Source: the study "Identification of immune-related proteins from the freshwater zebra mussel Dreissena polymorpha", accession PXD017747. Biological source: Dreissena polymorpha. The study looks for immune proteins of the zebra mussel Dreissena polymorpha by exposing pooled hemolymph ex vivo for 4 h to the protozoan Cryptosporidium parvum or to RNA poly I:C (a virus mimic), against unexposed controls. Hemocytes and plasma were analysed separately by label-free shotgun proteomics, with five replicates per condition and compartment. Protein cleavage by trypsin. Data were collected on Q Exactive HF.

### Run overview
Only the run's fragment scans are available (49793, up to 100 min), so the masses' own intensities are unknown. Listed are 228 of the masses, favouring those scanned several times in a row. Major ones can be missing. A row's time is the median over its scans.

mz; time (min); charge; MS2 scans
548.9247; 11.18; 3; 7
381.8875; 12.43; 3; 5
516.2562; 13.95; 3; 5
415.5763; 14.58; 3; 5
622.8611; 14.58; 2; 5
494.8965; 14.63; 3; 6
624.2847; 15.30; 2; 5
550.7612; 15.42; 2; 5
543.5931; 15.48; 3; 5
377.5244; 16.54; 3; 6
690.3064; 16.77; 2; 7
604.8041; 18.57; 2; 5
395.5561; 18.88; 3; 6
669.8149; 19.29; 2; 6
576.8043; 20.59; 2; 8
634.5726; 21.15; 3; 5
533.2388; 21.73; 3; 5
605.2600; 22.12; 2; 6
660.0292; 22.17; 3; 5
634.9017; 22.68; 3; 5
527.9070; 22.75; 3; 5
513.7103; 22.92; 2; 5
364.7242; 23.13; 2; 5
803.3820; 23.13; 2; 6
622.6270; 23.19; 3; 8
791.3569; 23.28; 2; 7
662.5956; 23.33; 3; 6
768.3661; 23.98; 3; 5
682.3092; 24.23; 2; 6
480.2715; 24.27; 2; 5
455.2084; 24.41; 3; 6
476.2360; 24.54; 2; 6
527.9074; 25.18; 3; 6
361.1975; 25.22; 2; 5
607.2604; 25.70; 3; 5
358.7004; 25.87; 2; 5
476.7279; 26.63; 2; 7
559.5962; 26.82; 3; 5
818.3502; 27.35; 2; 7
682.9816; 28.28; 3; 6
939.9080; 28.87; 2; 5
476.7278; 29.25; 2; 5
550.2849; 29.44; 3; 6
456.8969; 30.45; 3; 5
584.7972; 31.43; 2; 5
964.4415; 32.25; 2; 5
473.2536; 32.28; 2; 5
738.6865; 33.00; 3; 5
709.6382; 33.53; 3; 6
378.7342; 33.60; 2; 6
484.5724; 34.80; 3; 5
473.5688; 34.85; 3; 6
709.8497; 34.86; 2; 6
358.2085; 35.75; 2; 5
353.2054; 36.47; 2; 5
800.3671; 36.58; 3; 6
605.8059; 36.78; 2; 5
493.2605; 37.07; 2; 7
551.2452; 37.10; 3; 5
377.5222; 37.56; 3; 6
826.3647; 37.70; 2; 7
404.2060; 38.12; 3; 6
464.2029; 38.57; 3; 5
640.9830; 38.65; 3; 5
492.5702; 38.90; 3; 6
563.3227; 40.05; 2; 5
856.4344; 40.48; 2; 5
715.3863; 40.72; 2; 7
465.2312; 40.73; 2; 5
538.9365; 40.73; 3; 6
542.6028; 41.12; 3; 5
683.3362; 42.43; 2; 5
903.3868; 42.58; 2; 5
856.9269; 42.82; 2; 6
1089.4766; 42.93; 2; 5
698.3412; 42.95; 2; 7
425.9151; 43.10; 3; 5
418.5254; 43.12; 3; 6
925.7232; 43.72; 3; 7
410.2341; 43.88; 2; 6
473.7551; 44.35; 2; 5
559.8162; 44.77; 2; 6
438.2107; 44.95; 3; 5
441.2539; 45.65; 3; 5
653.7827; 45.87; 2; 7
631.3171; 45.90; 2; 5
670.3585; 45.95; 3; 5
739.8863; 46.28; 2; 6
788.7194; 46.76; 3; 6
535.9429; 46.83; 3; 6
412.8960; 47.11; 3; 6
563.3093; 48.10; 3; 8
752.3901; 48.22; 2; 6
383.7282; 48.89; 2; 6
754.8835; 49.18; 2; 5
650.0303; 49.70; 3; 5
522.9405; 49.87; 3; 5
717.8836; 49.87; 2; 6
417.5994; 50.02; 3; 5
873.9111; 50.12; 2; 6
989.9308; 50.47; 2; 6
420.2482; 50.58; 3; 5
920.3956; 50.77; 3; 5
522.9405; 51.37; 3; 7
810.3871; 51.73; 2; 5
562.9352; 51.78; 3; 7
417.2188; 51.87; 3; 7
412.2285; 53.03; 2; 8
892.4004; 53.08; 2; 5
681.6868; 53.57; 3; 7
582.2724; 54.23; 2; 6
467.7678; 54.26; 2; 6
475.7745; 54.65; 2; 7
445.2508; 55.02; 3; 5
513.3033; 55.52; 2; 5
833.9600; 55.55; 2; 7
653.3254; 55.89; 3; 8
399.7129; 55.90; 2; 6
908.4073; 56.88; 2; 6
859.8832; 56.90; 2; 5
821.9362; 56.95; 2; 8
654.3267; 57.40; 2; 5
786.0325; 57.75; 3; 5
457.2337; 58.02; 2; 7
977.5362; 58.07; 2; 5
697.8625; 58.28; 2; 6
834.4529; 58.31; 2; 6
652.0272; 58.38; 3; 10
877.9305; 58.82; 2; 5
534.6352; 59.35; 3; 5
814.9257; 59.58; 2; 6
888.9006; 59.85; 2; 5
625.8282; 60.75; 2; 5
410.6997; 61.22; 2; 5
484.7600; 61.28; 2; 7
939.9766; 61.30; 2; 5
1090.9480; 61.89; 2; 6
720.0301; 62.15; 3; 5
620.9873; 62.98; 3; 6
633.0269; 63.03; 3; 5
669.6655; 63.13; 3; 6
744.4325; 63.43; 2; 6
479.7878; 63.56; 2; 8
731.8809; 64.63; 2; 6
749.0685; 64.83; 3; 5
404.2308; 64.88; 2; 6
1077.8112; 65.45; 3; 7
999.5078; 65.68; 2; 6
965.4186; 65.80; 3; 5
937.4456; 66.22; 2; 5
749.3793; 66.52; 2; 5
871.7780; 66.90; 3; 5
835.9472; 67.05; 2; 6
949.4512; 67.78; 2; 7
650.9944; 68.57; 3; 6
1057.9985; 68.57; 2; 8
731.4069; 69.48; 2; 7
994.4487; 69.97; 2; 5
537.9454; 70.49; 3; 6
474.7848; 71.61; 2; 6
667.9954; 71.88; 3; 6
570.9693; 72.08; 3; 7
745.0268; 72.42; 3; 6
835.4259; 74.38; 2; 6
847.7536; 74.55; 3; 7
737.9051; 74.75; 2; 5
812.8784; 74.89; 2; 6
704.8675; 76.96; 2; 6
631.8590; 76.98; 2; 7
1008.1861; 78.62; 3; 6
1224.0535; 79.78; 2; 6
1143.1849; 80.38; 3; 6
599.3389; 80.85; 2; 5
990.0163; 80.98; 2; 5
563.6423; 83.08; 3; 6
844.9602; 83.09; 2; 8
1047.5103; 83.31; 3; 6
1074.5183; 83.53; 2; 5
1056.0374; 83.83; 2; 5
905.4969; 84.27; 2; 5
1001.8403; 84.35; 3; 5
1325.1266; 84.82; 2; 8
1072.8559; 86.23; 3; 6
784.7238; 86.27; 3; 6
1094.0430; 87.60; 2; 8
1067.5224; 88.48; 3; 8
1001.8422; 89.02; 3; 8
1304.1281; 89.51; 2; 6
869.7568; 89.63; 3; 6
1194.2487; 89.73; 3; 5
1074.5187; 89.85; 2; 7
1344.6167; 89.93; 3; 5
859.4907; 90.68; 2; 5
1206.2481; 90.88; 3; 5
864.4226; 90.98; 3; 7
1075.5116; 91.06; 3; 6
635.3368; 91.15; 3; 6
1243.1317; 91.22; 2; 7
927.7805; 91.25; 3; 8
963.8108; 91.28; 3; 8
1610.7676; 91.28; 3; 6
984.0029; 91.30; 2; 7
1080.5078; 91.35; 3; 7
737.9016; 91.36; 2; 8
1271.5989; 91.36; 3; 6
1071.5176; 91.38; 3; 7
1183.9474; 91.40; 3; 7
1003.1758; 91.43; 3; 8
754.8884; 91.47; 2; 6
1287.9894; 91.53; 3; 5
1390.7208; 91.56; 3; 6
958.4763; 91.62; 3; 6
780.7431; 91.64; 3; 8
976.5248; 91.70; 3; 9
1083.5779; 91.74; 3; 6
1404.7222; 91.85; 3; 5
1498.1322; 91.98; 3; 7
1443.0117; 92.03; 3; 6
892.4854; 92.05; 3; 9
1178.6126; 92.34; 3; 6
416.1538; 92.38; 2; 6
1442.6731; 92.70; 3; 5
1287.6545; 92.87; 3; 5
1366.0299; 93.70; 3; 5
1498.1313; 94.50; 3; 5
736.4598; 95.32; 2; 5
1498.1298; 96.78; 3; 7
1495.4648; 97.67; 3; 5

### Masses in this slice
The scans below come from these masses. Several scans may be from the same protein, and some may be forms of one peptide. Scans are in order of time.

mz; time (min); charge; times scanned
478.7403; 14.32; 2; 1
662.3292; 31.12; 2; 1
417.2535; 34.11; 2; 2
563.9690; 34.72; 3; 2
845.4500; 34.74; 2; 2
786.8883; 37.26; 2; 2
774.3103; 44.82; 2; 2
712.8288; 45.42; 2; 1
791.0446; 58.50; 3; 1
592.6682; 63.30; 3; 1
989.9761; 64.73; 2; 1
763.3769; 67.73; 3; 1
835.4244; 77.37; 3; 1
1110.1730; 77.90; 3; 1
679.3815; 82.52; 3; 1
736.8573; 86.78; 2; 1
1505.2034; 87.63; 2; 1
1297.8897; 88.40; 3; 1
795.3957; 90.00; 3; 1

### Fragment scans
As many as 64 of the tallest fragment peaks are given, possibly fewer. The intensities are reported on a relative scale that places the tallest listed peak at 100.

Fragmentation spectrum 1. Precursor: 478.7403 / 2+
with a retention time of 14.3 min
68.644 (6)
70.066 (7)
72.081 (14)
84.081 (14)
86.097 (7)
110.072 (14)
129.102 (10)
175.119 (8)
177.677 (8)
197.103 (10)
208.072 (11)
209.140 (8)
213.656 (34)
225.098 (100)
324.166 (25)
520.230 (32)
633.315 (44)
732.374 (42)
Candidate: SHVIGAC[Carbamidomethyl]GR, medium
Source protein: Uncharacterized protein (DPMN_008381, A0A9D4MV79), if the peptide is right
Fragment annotation:
175.119	y1 +R
520.230	y5
633.315	y6 +I
732.374	y7 +V
225.098	b2 +SH
324.166	b3 +V
197.103	a2
72.081	imm. V
86.097	imm. L/I
110.072	imm. H

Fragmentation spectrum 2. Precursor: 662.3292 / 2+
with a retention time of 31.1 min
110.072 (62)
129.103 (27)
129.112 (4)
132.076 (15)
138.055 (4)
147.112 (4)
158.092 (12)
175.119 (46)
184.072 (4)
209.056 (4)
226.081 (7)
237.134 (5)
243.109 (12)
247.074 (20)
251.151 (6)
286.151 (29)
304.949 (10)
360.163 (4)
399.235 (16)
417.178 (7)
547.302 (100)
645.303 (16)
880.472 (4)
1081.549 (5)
Candidate: not identified

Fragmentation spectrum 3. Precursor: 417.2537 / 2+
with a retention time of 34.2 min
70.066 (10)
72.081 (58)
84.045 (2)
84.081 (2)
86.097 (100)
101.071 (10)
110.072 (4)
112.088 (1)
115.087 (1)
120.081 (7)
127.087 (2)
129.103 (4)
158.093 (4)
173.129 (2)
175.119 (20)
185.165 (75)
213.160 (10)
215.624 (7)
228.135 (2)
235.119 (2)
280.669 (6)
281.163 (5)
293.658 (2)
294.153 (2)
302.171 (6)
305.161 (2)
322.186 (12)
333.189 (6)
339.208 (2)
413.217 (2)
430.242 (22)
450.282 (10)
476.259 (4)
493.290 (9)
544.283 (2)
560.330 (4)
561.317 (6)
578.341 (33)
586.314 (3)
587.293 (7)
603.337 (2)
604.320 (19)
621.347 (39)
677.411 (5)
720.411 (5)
Candidate: IVKGNFR, very low; alternatively LVKGNFR, very low
The I/L forms fit the peaks equally well.
Source protein: Uncharacterized protein (DPMN_114946, A0A9D4KLJ9), if the peptide is right
Fragment annotation (best match):
175.119	y1 +R
322.186	y2 +F
621.347	y5 +KGN
720.411	y6 +V
213.160	b2 +IV
158.093	y1-NH3
305.161	y2-NH3
604.320	y5-NH3
185.165	a2
72.081	imm. V
84.081	imm. K-NH3
86.097	imm. L/I
112.088	imm. R-NH3
120.081	imm. F

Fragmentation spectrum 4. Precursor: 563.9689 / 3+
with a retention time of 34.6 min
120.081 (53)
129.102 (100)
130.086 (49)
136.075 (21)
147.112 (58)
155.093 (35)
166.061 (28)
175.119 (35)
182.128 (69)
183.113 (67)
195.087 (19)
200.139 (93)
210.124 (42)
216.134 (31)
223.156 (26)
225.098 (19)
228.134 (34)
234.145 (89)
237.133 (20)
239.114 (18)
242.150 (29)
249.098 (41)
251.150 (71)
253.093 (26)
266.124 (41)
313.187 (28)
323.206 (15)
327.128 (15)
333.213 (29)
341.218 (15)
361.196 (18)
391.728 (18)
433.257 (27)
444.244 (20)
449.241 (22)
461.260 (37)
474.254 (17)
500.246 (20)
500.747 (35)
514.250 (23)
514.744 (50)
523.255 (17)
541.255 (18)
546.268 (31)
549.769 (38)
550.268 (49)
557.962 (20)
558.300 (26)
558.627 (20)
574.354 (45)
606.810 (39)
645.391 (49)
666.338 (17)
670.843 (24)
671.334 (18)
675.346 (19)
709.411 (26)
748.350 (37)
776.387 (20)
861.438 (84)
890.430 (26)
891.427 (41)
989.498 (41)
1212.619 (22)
Candidate: QVLHTVDDHAIQVSK, high
Source protein: Transglutaminase-like domain-containing protein (DPMN_165243, A0A9D4EVQ6)
Fragment annotation:
147.112	y1 +K
234.145	y2 +S
333.213	y3 +V
574.354	y5 +IQ
645.391	y6 +A
391.728	y7++ +H
449.241	y8++ +D
1212.619	y11 +TVD
606.810	y11++
675.346	y12++ +H
228.134	b2 +QV
341.218	b3 +L
523.255	b9++
129.102	y1-H2O
130.086	y1-NH3
216.134	y2-H2O
444.244	y4-NH3
666.338	y12-H2O++
210.124	b2-H2O
776.387	b7-NH3
890.430	b8-H2O
891.427	b8-NH3
514.250	b9-H2O++
514.744	b9-NH3++
549.769	b10-H2O++
200.139	a2
557.962	parent-H2O+++
223.156	int LH-CO
225.098	int DH-CO
239.114	int HT
242.150	int IQ
251.150	int LH
253.093	int DH
313.187	int AIQ
550.268	b10-H2O++ isotope
558.300	parent-H2O+++ isotope

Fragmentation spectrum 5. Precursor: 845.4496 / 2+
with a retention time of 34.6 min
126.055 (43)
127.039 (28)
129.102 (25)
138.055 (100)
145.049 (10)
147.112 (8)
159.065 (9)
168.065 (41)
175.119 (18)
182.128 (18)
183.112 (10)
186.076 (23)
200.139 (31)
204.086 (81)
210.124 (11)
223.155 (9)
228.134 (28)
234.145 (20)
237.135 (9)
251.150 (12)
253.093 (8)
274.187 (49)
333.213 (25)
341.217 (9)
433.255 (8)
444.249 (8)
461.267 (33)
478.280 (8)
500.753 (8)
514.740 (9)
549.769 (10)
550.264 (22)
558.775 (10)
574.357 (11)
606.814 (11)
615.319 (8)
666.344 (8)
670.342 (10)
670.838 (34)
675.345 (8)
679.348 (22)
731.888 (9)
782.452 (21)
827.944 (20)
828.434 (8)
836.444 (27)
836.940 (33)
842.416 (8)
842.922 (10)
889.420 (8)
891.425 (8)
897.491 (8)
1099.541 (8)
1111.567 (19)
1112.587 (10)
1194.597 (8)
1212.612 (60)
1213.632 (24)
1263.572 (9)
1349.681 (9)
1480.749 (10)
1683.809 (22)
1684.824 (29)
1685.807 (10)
Same neutral mass as scan 4, at another charge and at about the same time. The peaks in common include scan 4's b3, y1, y2, y3, y5, y11, y11++ and y12++.
Candidate: QVLHTVDDHAIQVSK, high
Source protein: Transglutaminase-like domain-containing protein (DPMN_165243, A0A9D4EVQ6)
Fragment annotation:
147.112	y1 +K
234.145	y2 +S
333.213	y3 +V
461.267	y4 +Q
574.357	y5 +I
782.452	y7 +HA
897.491	y8 +D
1111.567	y10 +VD
1212.612	y11 +T
606.814	y11++
1349.681	y12 +H
675.345	y12++
731.888	y13++ +L
228.134	b2 +QV
341.217	b3 +L
478.280	b4 +H
558.775	b10++
615.319	b11++ +I
679.348	b12++ +Q
129.102	y1-H2O
444.249	y4-NH3
1194.597	y11-H2O
666.344	y12-H2O++
210.124	b2-H2O
891.425	b8-NH3
514.740	b9-NH3++
549.769	b10-H2O++
550.264	b10-NH3++
670.342	b12-H2O++
670.838	b12-NH3++
200.139	a2
836.444	parent-H2O++
836.940	parent-NH3++
223.155	int LH-CO
251.150	int LH
253.093	int DH

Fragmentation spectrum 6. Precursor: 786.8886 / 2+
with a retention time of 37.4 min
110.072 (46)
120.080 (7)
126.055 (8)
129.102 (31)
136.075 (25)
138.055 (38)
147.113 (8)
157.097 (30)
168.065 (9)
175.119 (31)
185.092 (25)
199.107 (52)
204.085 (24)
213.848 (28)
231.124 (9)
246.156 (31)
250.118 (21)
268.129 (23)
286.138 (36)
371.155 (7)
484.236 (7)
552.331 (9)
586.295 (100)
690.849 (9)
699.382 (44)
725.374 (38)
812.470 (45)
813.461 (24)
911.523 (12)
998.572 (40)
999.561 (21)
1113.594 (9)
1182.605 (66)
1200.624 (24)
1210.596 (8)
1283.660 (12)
Candidate: no peptide assigned

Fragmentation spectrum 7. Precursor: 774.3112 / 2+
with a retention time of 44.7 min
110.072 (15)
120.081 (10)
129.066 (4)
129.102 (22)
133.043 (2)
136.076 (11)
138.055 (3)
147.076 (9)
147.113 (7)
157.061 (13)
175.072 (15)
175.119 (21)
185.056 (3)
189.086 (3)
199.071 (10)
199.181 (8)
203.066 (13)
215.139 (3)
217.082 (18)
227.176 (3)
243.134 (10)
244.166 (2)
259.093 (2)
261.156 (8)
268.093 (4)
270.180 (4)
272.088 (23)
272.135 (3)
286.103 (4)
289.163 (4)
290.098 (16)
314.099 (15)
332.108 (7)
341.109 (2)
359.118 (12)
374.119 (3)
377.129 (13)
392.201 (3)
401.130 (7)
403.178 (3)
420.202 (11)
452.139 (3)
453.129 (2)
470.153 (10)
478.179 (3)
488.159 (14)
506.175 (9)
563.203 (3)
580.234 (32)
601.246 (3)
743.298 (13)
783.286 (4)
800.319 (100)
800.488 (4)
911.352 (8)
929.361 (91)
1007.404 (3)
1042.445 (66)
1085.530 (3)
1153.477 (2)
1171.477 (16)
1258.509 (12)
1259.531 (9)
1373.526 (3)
Candidate: SSDSELEGYC[Carbamidomethyl]MNR, high
Source protein: Transglutaminase-like domain-containing protein (DPMN_165243, A0A9D4EVQ6)
Fragment annotation:
175.119	y1 +R
289.163	y2 +N
420.202	y3 +M
580.234	y4 +C[Carbamidomethyl]
743.298	y5 +Y
800.319	y6 +G
929.361	y7 +E
1042.445	y8 +L
1171.477	y9 +E
1258.509	y10 +S
1373.526	y11 +D
175.072	b2 +SS
290.098	b3 +D
377.129	b4 +S
506.175	b5 +E
272.135	y2-NH3
403.178	y3-NH3
563.203	y4-NH3
783.286	y6-NH3
911.352	y7-H2O
1153.477	y9-H2O
157.061	b2-H2O
272.088	b3-H2O
359.118	b4-H2O
488.159	b5-H2O
601.246	b6-H2O
147.076	a2
478.179	a5
185.056	int SD-H2O
189.086	int SE-CO
199.071	int SE-H2O
203.066	int SD
215.139	int EL-CO
217.082	int SE
243.134	int EL
314.099	int DSE-H2O
332.108	int DSE
133.043	imm. C(cam)
136.076	imm. Y

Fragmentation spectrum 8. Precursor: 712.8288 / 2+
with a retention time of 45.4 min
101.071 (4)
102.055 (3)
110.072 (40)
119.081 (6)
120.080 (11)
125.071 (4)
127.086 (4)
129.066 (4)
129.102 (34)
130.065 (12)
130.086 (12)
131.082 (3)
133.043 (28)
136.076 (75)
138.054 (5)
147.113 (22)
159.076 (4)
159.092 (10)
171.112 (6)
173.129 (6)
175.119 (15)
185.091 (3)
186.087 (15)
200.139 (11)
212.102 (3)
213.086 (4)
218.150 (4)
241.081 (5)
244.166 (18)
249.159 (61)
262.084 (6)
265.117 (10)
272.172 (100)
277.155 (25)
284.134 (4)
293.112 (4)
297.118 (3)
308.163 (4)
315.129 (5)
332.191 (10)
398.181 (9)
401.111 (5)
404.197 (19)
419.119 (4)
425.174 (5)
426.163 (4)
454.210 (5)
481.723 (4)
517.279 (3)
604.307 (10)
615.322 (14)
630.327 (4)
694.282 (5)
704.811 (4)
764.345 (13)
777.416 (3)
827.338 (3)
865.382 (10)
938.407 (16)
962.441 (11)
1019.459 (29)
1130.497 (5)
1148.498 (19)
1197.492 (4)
Candidate: IYEGPTC[Carbamidomethyl]SLC[Carbamidomethyl]PK, high
Source protein: Integrin beta (DPMN_058426, A0A9D4HFH2)
Fragment annotation:
147.113	y1 +K
244.166	y2 +P
404.197	y3 +C[Carbamidomethyl]
517.279	y4 +L
604.307	y5 +S
764.345	y6 +C[Carbamidomethyl]
865.382	y7 +T
962.441	y8 +P
481.723	y8++
1019.459	y9 +G
1148.498	y10 +E
277.155	b2 +IY
129.102	y1-H2O
130.086	y1-NH3
1130.497	y10-H2O
249.159	a2
262.084	int TC[Carbamidomethyl]
265.117	int YE-CO
293.112	int YE
102.055	imm. E
133.043	imm. C(cam)
136.076	imm. Y

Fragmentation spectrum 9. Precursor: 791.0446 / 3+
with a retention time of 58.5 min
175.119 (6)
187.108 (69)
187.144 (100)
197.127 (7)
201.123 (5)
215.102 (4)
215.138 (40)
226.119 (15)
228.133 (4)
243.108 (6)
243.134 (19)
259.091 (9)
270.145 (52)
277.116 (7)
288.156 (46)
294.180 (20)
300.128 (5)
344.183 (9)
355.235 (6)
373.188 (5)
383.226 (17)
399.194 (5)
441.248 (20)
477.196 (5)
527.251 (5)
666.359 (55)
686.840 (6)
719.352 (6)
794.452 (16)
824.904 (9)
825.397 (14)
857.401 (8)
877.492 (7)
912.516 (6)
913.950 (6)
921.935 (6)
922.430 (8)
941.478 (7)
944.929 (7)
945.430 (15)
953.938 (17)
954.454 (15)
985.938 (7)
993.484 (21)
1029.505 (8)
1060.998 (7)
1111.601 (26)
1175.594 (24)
Candidate: SVTLEEFENM[Oxidation]PHM[Oxidation]KPQFFK, high
Source protein: Transglutaminase-like domain-containing protein (DPMN_165243, A0A9D4EVQ6)
Fragment annotation:
294.180	y2 +FK
441.248	y3 +F
666.359	y5 +PQ
794.452	y6 +K
1175.594	y9 +PHM[Oxidation]
985.938	y15++
187.108	b2 +SV
288.156	b3 +T
877.492	y7-CH4SO
1111.601	y9-CH4SO
953.938	y15-CH4SO++
270.145	b3-H2O
383.226	b4-H2O
187.144	int TL-CO
197.127	int TL-H2O
201.123	int VT
215.138	int TL
226.119	int PQ
243.134	int LE
259.091	int EE
277.116	int EF
344.183	int TLE
373.188	int M[Oxidation]KP

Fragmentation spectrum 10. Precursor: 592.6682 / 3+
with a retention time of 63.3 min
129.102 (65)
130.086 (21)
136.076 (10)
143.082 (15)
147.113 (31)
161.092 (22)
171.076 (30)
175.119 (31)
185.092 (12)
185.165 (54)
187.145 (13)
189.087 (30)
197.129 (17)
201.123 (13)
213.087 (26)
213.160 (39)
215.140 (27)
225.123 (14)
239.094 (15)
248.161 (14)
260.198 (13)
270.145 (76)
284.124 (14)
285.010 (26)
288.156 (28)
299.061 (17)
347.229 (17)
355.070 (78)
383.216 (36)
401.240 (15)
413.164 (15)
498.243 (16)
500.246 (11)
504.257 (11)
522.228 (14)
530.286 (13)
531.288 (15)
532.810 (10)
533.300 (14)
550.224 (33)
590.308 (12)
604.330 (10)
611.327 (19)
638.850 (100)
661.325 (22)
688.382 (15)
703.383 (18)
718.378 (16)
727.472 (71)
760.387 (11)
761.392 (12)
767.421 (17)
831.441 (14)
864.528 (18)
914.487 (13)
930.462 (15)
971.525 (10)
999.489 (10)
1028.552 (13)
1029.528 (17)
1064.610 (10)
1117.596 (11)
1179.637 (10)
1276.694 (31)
Candidate: STVIVPDAEHPLAVSIK, medium
Fragment annotation:
147.113	y1 +K
260.198	y2 +I
347.229	y3 +S
727.472	y7
864.528	y8 +H
1064.610	y10 +AE
532.810	y10++
1179.637	y11 +D
1276.694	y12 +P
638.850	y12++
688.382	y13++ +V
189.087	b2 +ST
288.156	b3 +V
401.240	b4 +I
129.102	y1-H2O
130.086	y1-NH3
215.140	y4-NH3++
171.076	b2-H2O
270.145	b3-H2O
161.092	a2
284.124	int PDA
413.164	int PDAE
550.224	int PDAEH

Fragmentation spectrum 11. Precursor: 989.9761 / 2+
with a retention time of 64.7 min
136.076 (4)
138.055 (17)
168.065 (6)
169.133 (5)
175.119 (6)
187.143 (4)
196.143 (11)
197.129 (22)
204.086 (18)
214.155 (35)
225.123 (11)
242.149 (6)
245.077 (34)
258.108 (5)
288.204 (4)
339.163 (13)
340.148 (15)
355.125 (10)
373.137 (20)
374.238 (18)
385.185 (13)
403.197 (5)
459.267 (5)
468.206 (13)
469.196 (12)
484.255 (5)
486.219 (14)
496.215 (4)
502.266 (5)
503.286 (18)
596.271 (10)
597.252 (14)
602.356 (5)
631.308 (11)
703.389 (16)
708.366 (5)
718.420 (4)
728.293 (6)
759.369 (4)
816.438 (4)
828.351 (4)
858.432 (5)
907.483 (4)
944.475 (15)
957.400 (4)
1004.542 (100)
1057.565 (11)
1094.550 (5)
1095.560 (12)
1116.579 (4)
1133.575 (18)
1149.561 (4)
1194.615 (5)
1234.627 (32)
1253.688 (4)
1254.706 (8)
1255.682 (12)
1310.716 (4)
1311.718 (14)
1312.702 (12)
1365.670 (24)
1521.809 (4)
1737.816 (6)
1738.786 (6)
Candidate: QIDEQMTEPGFTVEAGVK, high
Source protein: Glycogen debranching enzyme C-terminal domain-containing protein (DPMN_157317, A0A9D4EF75)
Fragment annotation:
374.238	y4
503.286	y5 +E
602.356	y6 +V
703.389	y7 +T
907.483	y9 +GF
1004.542	y10 +P
1133.575	y11 +E
1234.627	y12 +T
1365.670	y13 +M
1737.816	y16 +DEQ
242.149	b2 +QI
486.219	b4 +DE
1116.579	y11-NH3
225.123	b2-NH3
339.163	b3-H2O
340.148	b3-NH3
468.206	b4-H2O
469.196	b4-NH3
596.271	b5-H2O
597.252	b5-NH3
728.293	b6-NH3
828.351	b7-H2O
957.400	b8-H2O
214.155	a2
245.077	int DE
258.108	int EQ
355.125	int DEQ-H2O
373.137	int DEQ
403.197	int PGFT
502.266	int PGFTV
631.308	int PGFTVE

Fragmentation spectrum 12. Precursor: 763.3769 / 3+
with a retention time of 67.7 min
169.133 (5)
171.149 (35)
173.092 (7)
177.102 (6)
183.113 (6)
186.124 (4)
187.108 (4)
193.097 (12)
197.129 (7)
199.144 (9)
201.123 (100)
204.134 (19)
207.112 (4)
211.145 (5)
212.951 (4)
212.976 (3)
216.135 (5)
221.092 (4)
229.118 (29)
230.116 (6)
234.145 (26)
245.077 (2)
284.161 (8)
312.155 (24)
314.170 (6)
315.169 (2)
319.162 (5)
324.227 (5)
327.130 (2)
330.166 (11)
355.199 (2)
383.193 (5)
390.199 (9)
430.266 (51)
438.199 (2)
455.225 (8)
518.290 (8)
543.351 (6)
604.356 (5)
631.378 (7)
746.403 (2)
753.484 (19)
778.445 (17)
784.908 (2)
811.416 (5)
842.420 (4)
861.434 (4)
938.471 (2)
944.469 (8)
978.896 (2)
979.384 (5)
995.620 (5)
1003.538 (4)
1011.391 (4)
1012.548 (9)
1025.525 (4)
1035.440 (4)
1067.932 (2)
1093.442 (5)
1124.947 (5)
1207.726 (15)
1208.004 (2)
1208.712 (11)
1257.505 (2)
Candidate: DLTAGFDNSC[Carbamidomethyl]PDNKPLLPVSK, high
Source protein: Phosphoglucomutase (DPMN_117174, A0A9D4KQ52)
Fragment annotation:
234.145	y2 +SK
430.266	y4 +PV
543.351	y5 +L
753.484	y7 +PL
995.620	y9 +NK
604.356	y11++ +PD
784.908	y14++ +NSC[Carbamidomethyl]
842.420	y15++ +D
944.469	y17++ +GF
229.118	b2 +DL
330.166	b3 +T
216.135	y2-H2O
312.155	b3-H2O
383.193	b4-H2O
201.123	a2
169.133	int PV-CO
173.092	int TA
187.108	int VS
197.129	int PV
211.145	int PL
284.161	int PVS
324.227	int PLL
327.130	int PDN
455.225	int PDNK

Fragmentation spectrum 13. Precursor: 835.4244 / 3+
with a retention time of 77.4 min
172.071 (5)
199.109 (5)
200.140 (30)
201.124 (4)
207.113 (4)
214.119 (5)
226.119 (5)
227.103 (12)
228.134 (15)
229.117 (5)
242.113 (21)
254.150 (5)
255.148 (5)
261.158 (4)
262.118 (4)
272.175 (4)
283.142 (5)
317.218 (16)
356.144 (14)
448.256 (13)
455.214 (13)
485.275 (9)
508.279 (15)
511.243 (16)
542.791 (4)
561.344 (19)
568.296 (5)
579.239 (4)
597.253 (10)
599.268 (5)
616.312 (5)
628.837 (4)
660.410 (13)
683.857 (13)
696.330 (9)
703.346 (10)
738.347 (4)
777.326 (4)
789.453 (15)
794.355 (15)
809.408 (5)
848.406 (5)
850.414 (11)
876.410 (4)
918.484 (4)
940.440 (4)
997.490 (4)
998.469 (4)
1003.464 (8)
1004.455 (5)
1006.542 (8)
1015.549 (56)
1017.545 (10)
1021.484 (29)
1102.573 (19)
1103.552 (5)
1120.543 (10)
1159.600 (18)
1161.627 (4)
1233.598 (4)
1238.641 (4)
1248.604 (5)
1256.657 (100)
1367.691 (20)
Candidate: NLKEMSFNGVQPGSPEEVLMGLK, high
Source protein: Transglutaminase-like domain-containing protein (DPMN_165243, A0A9D4EVQ6)
Fragment annotation:
317.218	y3 +GLK
448.256	y4 +M
561.344	y5 +L
660.410	y6 +V
789.453	y7 +E
918.484	y8 +E
1015.549	y9 +P
508.279	y9++
1102.573	y10 +S
1159.600	y11 +G
1256.657	y12 +P
628.837	y12++
228.134	b2 +NL
485.275	b4 +KE
616.312	b5 +M
703.346	b6 +S
850.414	b7 +F
1021.484	b9 +NG
511.243	b9++
1120.543	b10 +V
1248.604	b11 +Q
542.791	y10-H2O++
1238.641	y12-H2O
1367.691	y13-NH3
683.857	y13-H2O++
1003.464	b9-H2O
1004.455	b9-NH3
200.140	a2
172.071	int NG
199.109	int PE-CO
201.124	int EV-CO
226.119	int QP
227.103	int PE
229.117	int EV
242.113	int PGS
262.118	int FN
283.142	int QPG
356.144	int PEE
455.214	int PEEV
568.296	int PEEVL
597.253	int PGSPEE

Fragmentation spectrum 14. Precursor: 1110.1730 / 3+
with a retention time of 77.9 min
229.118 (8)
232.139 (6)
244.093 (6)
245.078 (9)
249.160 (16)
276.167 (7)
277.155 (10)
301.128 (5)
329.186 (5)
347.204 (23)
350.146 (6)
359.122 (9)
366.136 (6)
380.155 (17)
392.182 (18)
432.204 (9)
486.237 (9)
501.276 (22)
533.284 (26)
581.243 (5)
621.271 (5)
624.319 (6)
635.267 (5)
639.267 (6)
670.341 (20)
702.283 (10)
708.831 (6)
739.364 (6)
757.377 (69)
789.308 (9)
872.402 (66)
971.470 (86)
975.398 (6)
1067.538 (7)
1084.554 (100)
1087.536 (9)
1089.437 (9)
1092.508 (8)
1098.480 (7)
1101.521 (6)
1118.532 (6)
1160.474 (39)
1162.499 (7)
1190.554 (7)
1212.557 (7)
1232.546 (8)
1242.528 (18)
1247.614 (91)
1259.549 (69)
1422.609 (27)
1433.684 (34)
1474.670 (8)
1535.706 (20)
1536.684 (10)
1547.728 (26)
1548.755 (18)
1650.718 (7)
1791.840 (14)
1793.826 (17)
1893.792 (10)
Candidate: GTEYNHSWNAVYIDENWYLVDSHWATR with an M+2 precursor, high
Source protein: Transglutaminase-like domain-containing protein (DPMN_165243, A0A9D4EVQ6)
Fragment annotation:
276.167	y2 +TR
347.204	y3 +A
533.284	y4 +W
670.341	y5 +H
757.377	y6 +S
872.402	y7 +D
971.470	y8 +V
486.237	y8++
1084.554	y9 +L
1247.614	y10 +Y
624.319	y10++
1433.684	y11 +W
1547.728	y12 +N
702.283	b6
789.308	b7 +S
975.398	b8 +W
1089.437	b9 +N
1160.474	b10 +A
1259.549	b11 +V
1422.609	b12 +Y
1535.706	b13 +I
1650.718	b14 +D
1893.792	b16 +EN
739.364	y6-H2O
1067.538	y9-NH3
708.831	y11-NH3++
1242.528	b11-NH3
621.271	b11-H2O++
229.118	int ID
244.093	int EN
245.078	int DE
249.160	int YI-CO
277.155	int YI
301.128	int WN
359.122	int DEN
392.182	int YID

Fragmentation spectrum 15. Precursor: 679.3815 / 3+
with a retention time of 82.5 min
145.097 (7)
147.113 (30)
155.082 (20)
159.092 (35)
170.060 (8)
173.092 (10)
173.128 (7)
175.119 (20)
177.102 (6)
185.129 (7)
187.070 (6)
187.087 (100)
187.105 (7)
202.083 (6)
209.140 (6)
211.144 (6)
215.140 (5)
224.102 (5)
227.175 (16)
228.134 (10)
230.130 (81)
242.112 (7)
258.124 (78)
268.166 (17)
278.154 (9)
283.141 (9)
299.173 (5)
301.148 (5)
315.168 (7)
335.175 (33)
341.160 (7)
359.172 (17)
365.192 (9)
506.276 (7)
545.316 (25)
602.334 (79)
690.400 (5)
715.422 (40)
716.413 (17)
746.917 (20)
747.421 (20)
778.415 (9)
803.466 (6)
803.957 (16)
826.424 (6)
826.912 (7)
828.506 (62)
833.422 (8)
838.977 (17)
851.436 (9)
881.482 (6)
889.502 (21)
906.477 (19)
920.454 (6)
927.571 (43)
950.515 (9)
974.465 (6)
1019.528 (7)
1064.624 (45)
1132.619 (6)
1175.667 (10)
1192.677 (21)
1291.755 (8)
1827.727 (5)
Candidate: AWTALNSVQHVLLGPLGMK with an M+1 precursor, high
Source protein: Glycogen debranching enzyme C-terminal domain-containing protein (DPMN_157317, A0A9D4EF75)
Fragment annotation:
147.113	y1 +K
278.154	y2 +M
335.175	y3 +G
545.316	y5 +PL
602.334	y6 +G
715.422	y7 +L
828.506	y8 +L
927.571	y9 +V
1064.624	y10 +H
1192.677	y11 +Q
1291.755	y12 +V
746.917	y14++ +NS
803.466	y15++ +L
838.977	y16++ +A
889.502	y17++ +T
258.124	b2 +AW
359.172	b3 +T
1175.667	y11-NH3
341.160	b3-H2O
230.130	a2
145.097	int TA-CO
155.082	int GP
173.092	int TA
185.129	int AL
202.083	int NS
211.144	int PL
227.175	int LL
228.134	int LN
268.166	int LGP
283.141	int NSV-H2O
299.173	int ALN
301.148	int NSV
315.168	int LNS
365.192	int VQH
159.092	imm. W
747.421	y14++ isotope

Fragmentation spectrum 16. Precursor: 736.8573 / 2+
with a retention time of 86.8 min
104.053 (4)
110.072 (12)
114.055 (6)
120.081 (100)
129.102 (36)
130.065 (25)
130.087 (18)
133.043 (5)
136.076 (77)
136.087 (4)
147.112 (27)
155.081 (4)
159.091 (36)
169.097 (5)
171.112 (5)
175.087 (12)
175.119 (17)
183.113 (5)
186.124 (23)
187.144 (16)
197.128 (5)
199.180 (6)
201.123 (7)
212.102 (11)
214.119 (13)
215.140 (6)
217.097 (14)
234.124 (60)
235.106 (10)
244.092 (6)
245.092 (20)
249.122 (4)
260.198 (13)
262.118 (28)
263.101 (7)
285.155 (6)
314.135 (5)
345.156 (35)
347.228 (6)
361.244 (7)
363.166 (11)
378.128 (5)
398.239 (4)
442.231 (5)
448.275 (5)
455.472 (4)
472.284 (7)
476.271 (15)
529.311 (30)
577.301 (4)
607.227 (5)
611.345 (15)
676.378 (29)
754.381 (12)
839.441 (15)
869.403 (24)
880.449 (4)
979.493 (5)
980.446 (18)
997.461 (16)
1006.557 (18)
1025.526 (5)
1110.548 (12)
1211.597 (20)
Candidate: NFTLQDFMDTLK, high
Source protein: Ubiquitin-activating enzyme E1 C-terminal domain-containing protein (DPMN_103395, A0A9D4H8D5)
Fragment annotation:
147.112	y1 +K
260.198	y2 +L
361.244	y3 +T
476.271	y4 +D
754.381	y6 +FM
869.403	y7 +D
1110.548	y9 +LQ
1211.597	y10 +T
262.118	b2 +NF
363.166	b3 +T
129.102	y1-H2O
130.087	y1-NH3
980.446	y8-NH3
245.092	b2-NH3
345.156	b3-H2O
234.124	a2
187.144	int TL-CO
197.128	int TL-H2O
215.140	int TL
235.106	int DF-CO
244.092	int QD
249.122	int FT
263.101	int DF
104.053	imm. M
120.081	imm. F

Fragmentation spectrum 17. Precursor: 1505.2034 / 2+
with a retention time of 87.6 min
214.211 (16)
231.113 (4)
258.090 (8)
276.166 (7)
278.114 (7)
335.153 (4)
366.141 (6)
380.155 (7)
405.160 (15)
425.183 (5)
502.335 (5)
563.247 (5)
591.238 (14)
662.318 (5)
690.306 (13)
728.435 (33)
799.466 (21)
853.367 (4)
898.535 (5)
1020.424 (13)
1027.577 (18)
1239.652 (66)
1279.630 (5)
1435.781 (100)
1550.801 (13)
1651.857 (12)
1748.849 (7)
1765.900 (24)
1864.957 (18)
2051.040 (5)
Candidate: YNFEPC[Carbamidomethyl]FWVNTDPVPDEVAPELITR with an M+1 precursor, fairly high
Source protein: Glycogen debranching enzyme C-terminal domain-containing protein (DPMN_157317, A0A9D4EF75)
Fragment annotation:
276.166	y2 +TR
502.335	y4 +LI
728.435	y6 +PE
799.466	y7 +A
898.535	y8 +V
1027.577	y9 +E
1239.652	y11 +PD
1435.781	y13 +PV
1550.801	y14 +D
1651.857	y15 +T
1765.900	y16 +N
1864.957	y17 +V
2051.040	y18 +W
278.114	b2 +YN
425.183	b3 +F
1748.849	y16-NH3
258.090	int PC[Carbamidomethyl]
405.160	int PC[Carbamidomethyl]F
591.238	int PC[Carbamidomethyl]FW
690.306	int PC[Carbamidomethyl]FWV

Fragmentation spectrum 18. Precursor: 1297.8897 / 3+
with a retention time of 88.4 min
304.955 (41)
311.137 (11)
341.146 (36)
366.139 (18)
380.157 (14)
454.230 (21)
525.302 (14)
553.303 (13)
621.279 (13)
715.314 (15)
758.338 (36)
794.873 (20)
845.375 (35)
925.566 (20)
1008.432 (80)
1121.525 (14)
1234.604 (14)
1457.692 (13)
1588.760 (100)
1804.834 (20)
Candidate: NM[Oxidation]PENLVYEYDDFYFMTDPEQLIYSHWC[Carbamidomethyl]QK, fairly high; alternatively NMPENLVYEYDDFYFM[Oxidation]TDPEQLIYSHWC[Carbamidomethyl]QK, very low
The fragments leave the site open.
Source protein: Transglutaminase-like domain-containing protein (DPMN_165243, A0A9D4EVQ6)
Fragment annotation (best match):
621.279	y4
758.338	y5 +H
845.375	y6 +S
1008.432	y7 +Y
1121.525	y8 +I
1234.604	y9 +L
1588.760	y12 +PEQ
794.873	y12++
1804.834	y14 +TD
715.314	b6
311.137	int FY
341.146	int PEN
454.230	int PENL

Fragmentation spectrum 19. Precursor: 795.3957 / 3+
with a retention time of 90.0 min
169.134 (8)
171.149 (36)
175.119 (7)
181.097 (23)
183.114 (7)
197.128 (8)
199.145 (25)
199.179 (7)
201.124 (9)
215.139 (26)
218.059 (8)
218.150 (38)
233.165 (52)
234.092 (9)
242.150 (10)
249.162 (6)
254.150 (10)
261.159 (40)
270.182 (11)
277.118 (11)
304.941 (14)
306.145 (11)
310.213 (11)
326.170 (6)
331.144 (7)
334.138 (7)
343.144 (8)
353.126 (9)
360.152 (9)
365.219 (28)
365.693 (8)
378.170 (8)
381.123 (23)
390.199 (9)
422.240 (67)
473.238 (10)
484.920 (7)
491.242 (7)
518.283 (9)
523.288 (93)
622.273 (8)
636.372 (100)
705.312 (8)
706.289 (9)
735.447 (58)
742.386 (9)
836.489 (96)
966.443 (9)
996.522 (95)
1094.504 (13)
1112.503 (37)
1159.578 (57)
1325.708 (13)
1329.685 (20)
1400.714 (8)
Candidate: IFETLC[Carbamidomethyl]GYAGLYC[Carbamidomethyl]TVLTGFAK, high
Source protein: Transglutaminase-like domain-containing protein (DPMN_165243, A0A9D4EVQ6)
Fragment annotation:
218.150	y2 +AK
365.219	y3 +F
183.114	y3++
422.240	y4 +G
523.288	y5 +T
636.372	y6 +L
735.447	y7 +V
836.489	y8 +T
996.522	y9 +C[Carbamidomethyl]
1159.578	y10 +Y
1329.685	y12 +GL
1400.714	y13 +A
261.159	b2 +IF
390.199	b3 +E
491.242	b4 +T
1112.503	b10
201.124	y2-NH3
473.238	b4-H2O
966.443	b8-H2O
1094.504	b10-H2O
233.165	a2
197.128	int TL-H2O
215.139	int TL
218.059	int C[Carbamidomethyl]G
242.150	int AGL
277.118	int FE
306.145	int TGF
331.144	int LC[Carbamidomethyl]G
381.123	int C[Carbamidomethyl]GY

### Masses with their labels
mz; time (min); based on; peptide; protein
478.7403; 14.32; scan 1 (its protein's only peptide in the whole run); SHVIGAC[Carbamidomethyl]GR (uncertain); Uncharacterized protein (A0A9D4MV79), if the peptide is right (rests on one peptide)
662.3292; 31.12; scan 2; not assigned; -
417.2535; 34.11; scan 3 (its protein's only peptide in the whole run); IVKGNFR (only a guess); Uncharacterized protein (A0A9D4KLJ9), if the peptide is right (rests on one peptide)
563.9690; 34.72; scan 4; QVLHTVDDHAIQVSK; Transglutaminase-like domain-containing protein (A0A9D4EVQ6)
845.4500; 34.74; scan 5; QVLHTVDDHAIQVSK; Transglutaminase-like domain-containing protein (A0A9D4EVQ6)
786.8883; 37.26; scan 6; not assigned; -
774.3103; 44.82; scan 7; SSDSELEGYC[Carbamidomethyl]MNR; Transglutaminase-like domain-containing protein (A0A9D4EVQ6)
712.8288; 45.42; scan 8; IYEGPTC[Carbamidomethyl]SLC[Carbamidomethyl]PK; Integrin beta (A0A9D4HFH2)
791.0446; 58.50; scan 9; SVTLEEFENM[Oxidation]PHM[Oxidation]KPQFFK; Transglutaminase-like domain-containing protein (A0A9D4EVQ6)
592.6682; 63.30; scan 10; STVIVPDAEHPLAVSIK (uncertain); -
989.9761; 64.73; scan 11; QIDEQMTEPGFTVEAGVK; Glycogen debranching enzyme C-terminal domain-containing protein (A0A9D4EF75)
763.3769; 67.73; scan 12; DLTAGFDNSC[Carbamidomethyl]PDNKPLLPVSK; Phosphoglucomutase (A0A9D4KQ52)
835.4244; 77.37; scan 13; NLKEMSFNGVQPGSPEEVLMGLK; Transglutaminase-like domain-containing protein (A0A9D4EVQ6)
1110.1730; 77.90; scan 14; GTEYNHSWNAVYIDENWYLVDSHWATR with an M+2 precursor; Transglutaminase-like domain-containing protein (A0A9D4EVQ6)
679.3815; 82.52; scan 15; AWTALNSVQHVLLGPLGMK with an M+1 precursor; Glycogen debranching enzyme C-terminal domain-containing protein (A0A9D4EF75)
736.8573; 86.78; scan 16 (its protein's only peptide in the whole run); NFTLQDFMDTLK; Ubiquitin-activating enzyme E1 C-terminal domain-containing protein (A0A9D4H8D5) (rests on one peptide)
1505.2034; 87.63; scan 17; YNFEPC[Carbamidomethyl]FWVNTDPVPDEVAPELITR with an M+1 precursor; Glycogen debranching enzyme C-terminal domain-containing protein (A0A9D4EF75)
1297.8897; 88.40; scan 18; NM[Oxidation]PENLVYEYDDFYFMTDPEQLIYSHWC[Carbamidomethyl]QK (site uncertain); Transglutaminase-like domain-containing protein (A0A9D4EVQ6)
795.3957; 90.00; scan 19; IFETLC[Carbamidomethyl]GYAGLYC[Carbamidomethyl]TVLTGFAK; Transglutaminase-like domain-containing protein (A0A9D4EVQ6)

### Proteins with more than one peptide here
- Scans 4, 5, 7, 9, 13, 14, 18 and 19: 7 peptides of Transglutaminase-like domain-containing protein (DPMN_165243, A0A9D4EVQ6). These scans cover residues 118-138, 150-176, 183-212, 642-656, 693-715, 827-845 and 1017-1029 of its 1299 residues.
- Scans 11, 15 and 17: 3 peptides of Glycogen debranching enzyme C-terminal domain-containing protein (DPMN_157317, A0A9D4EF75). These scans cover residues 59-76, 167-191 and 230-248 of its 391 residues.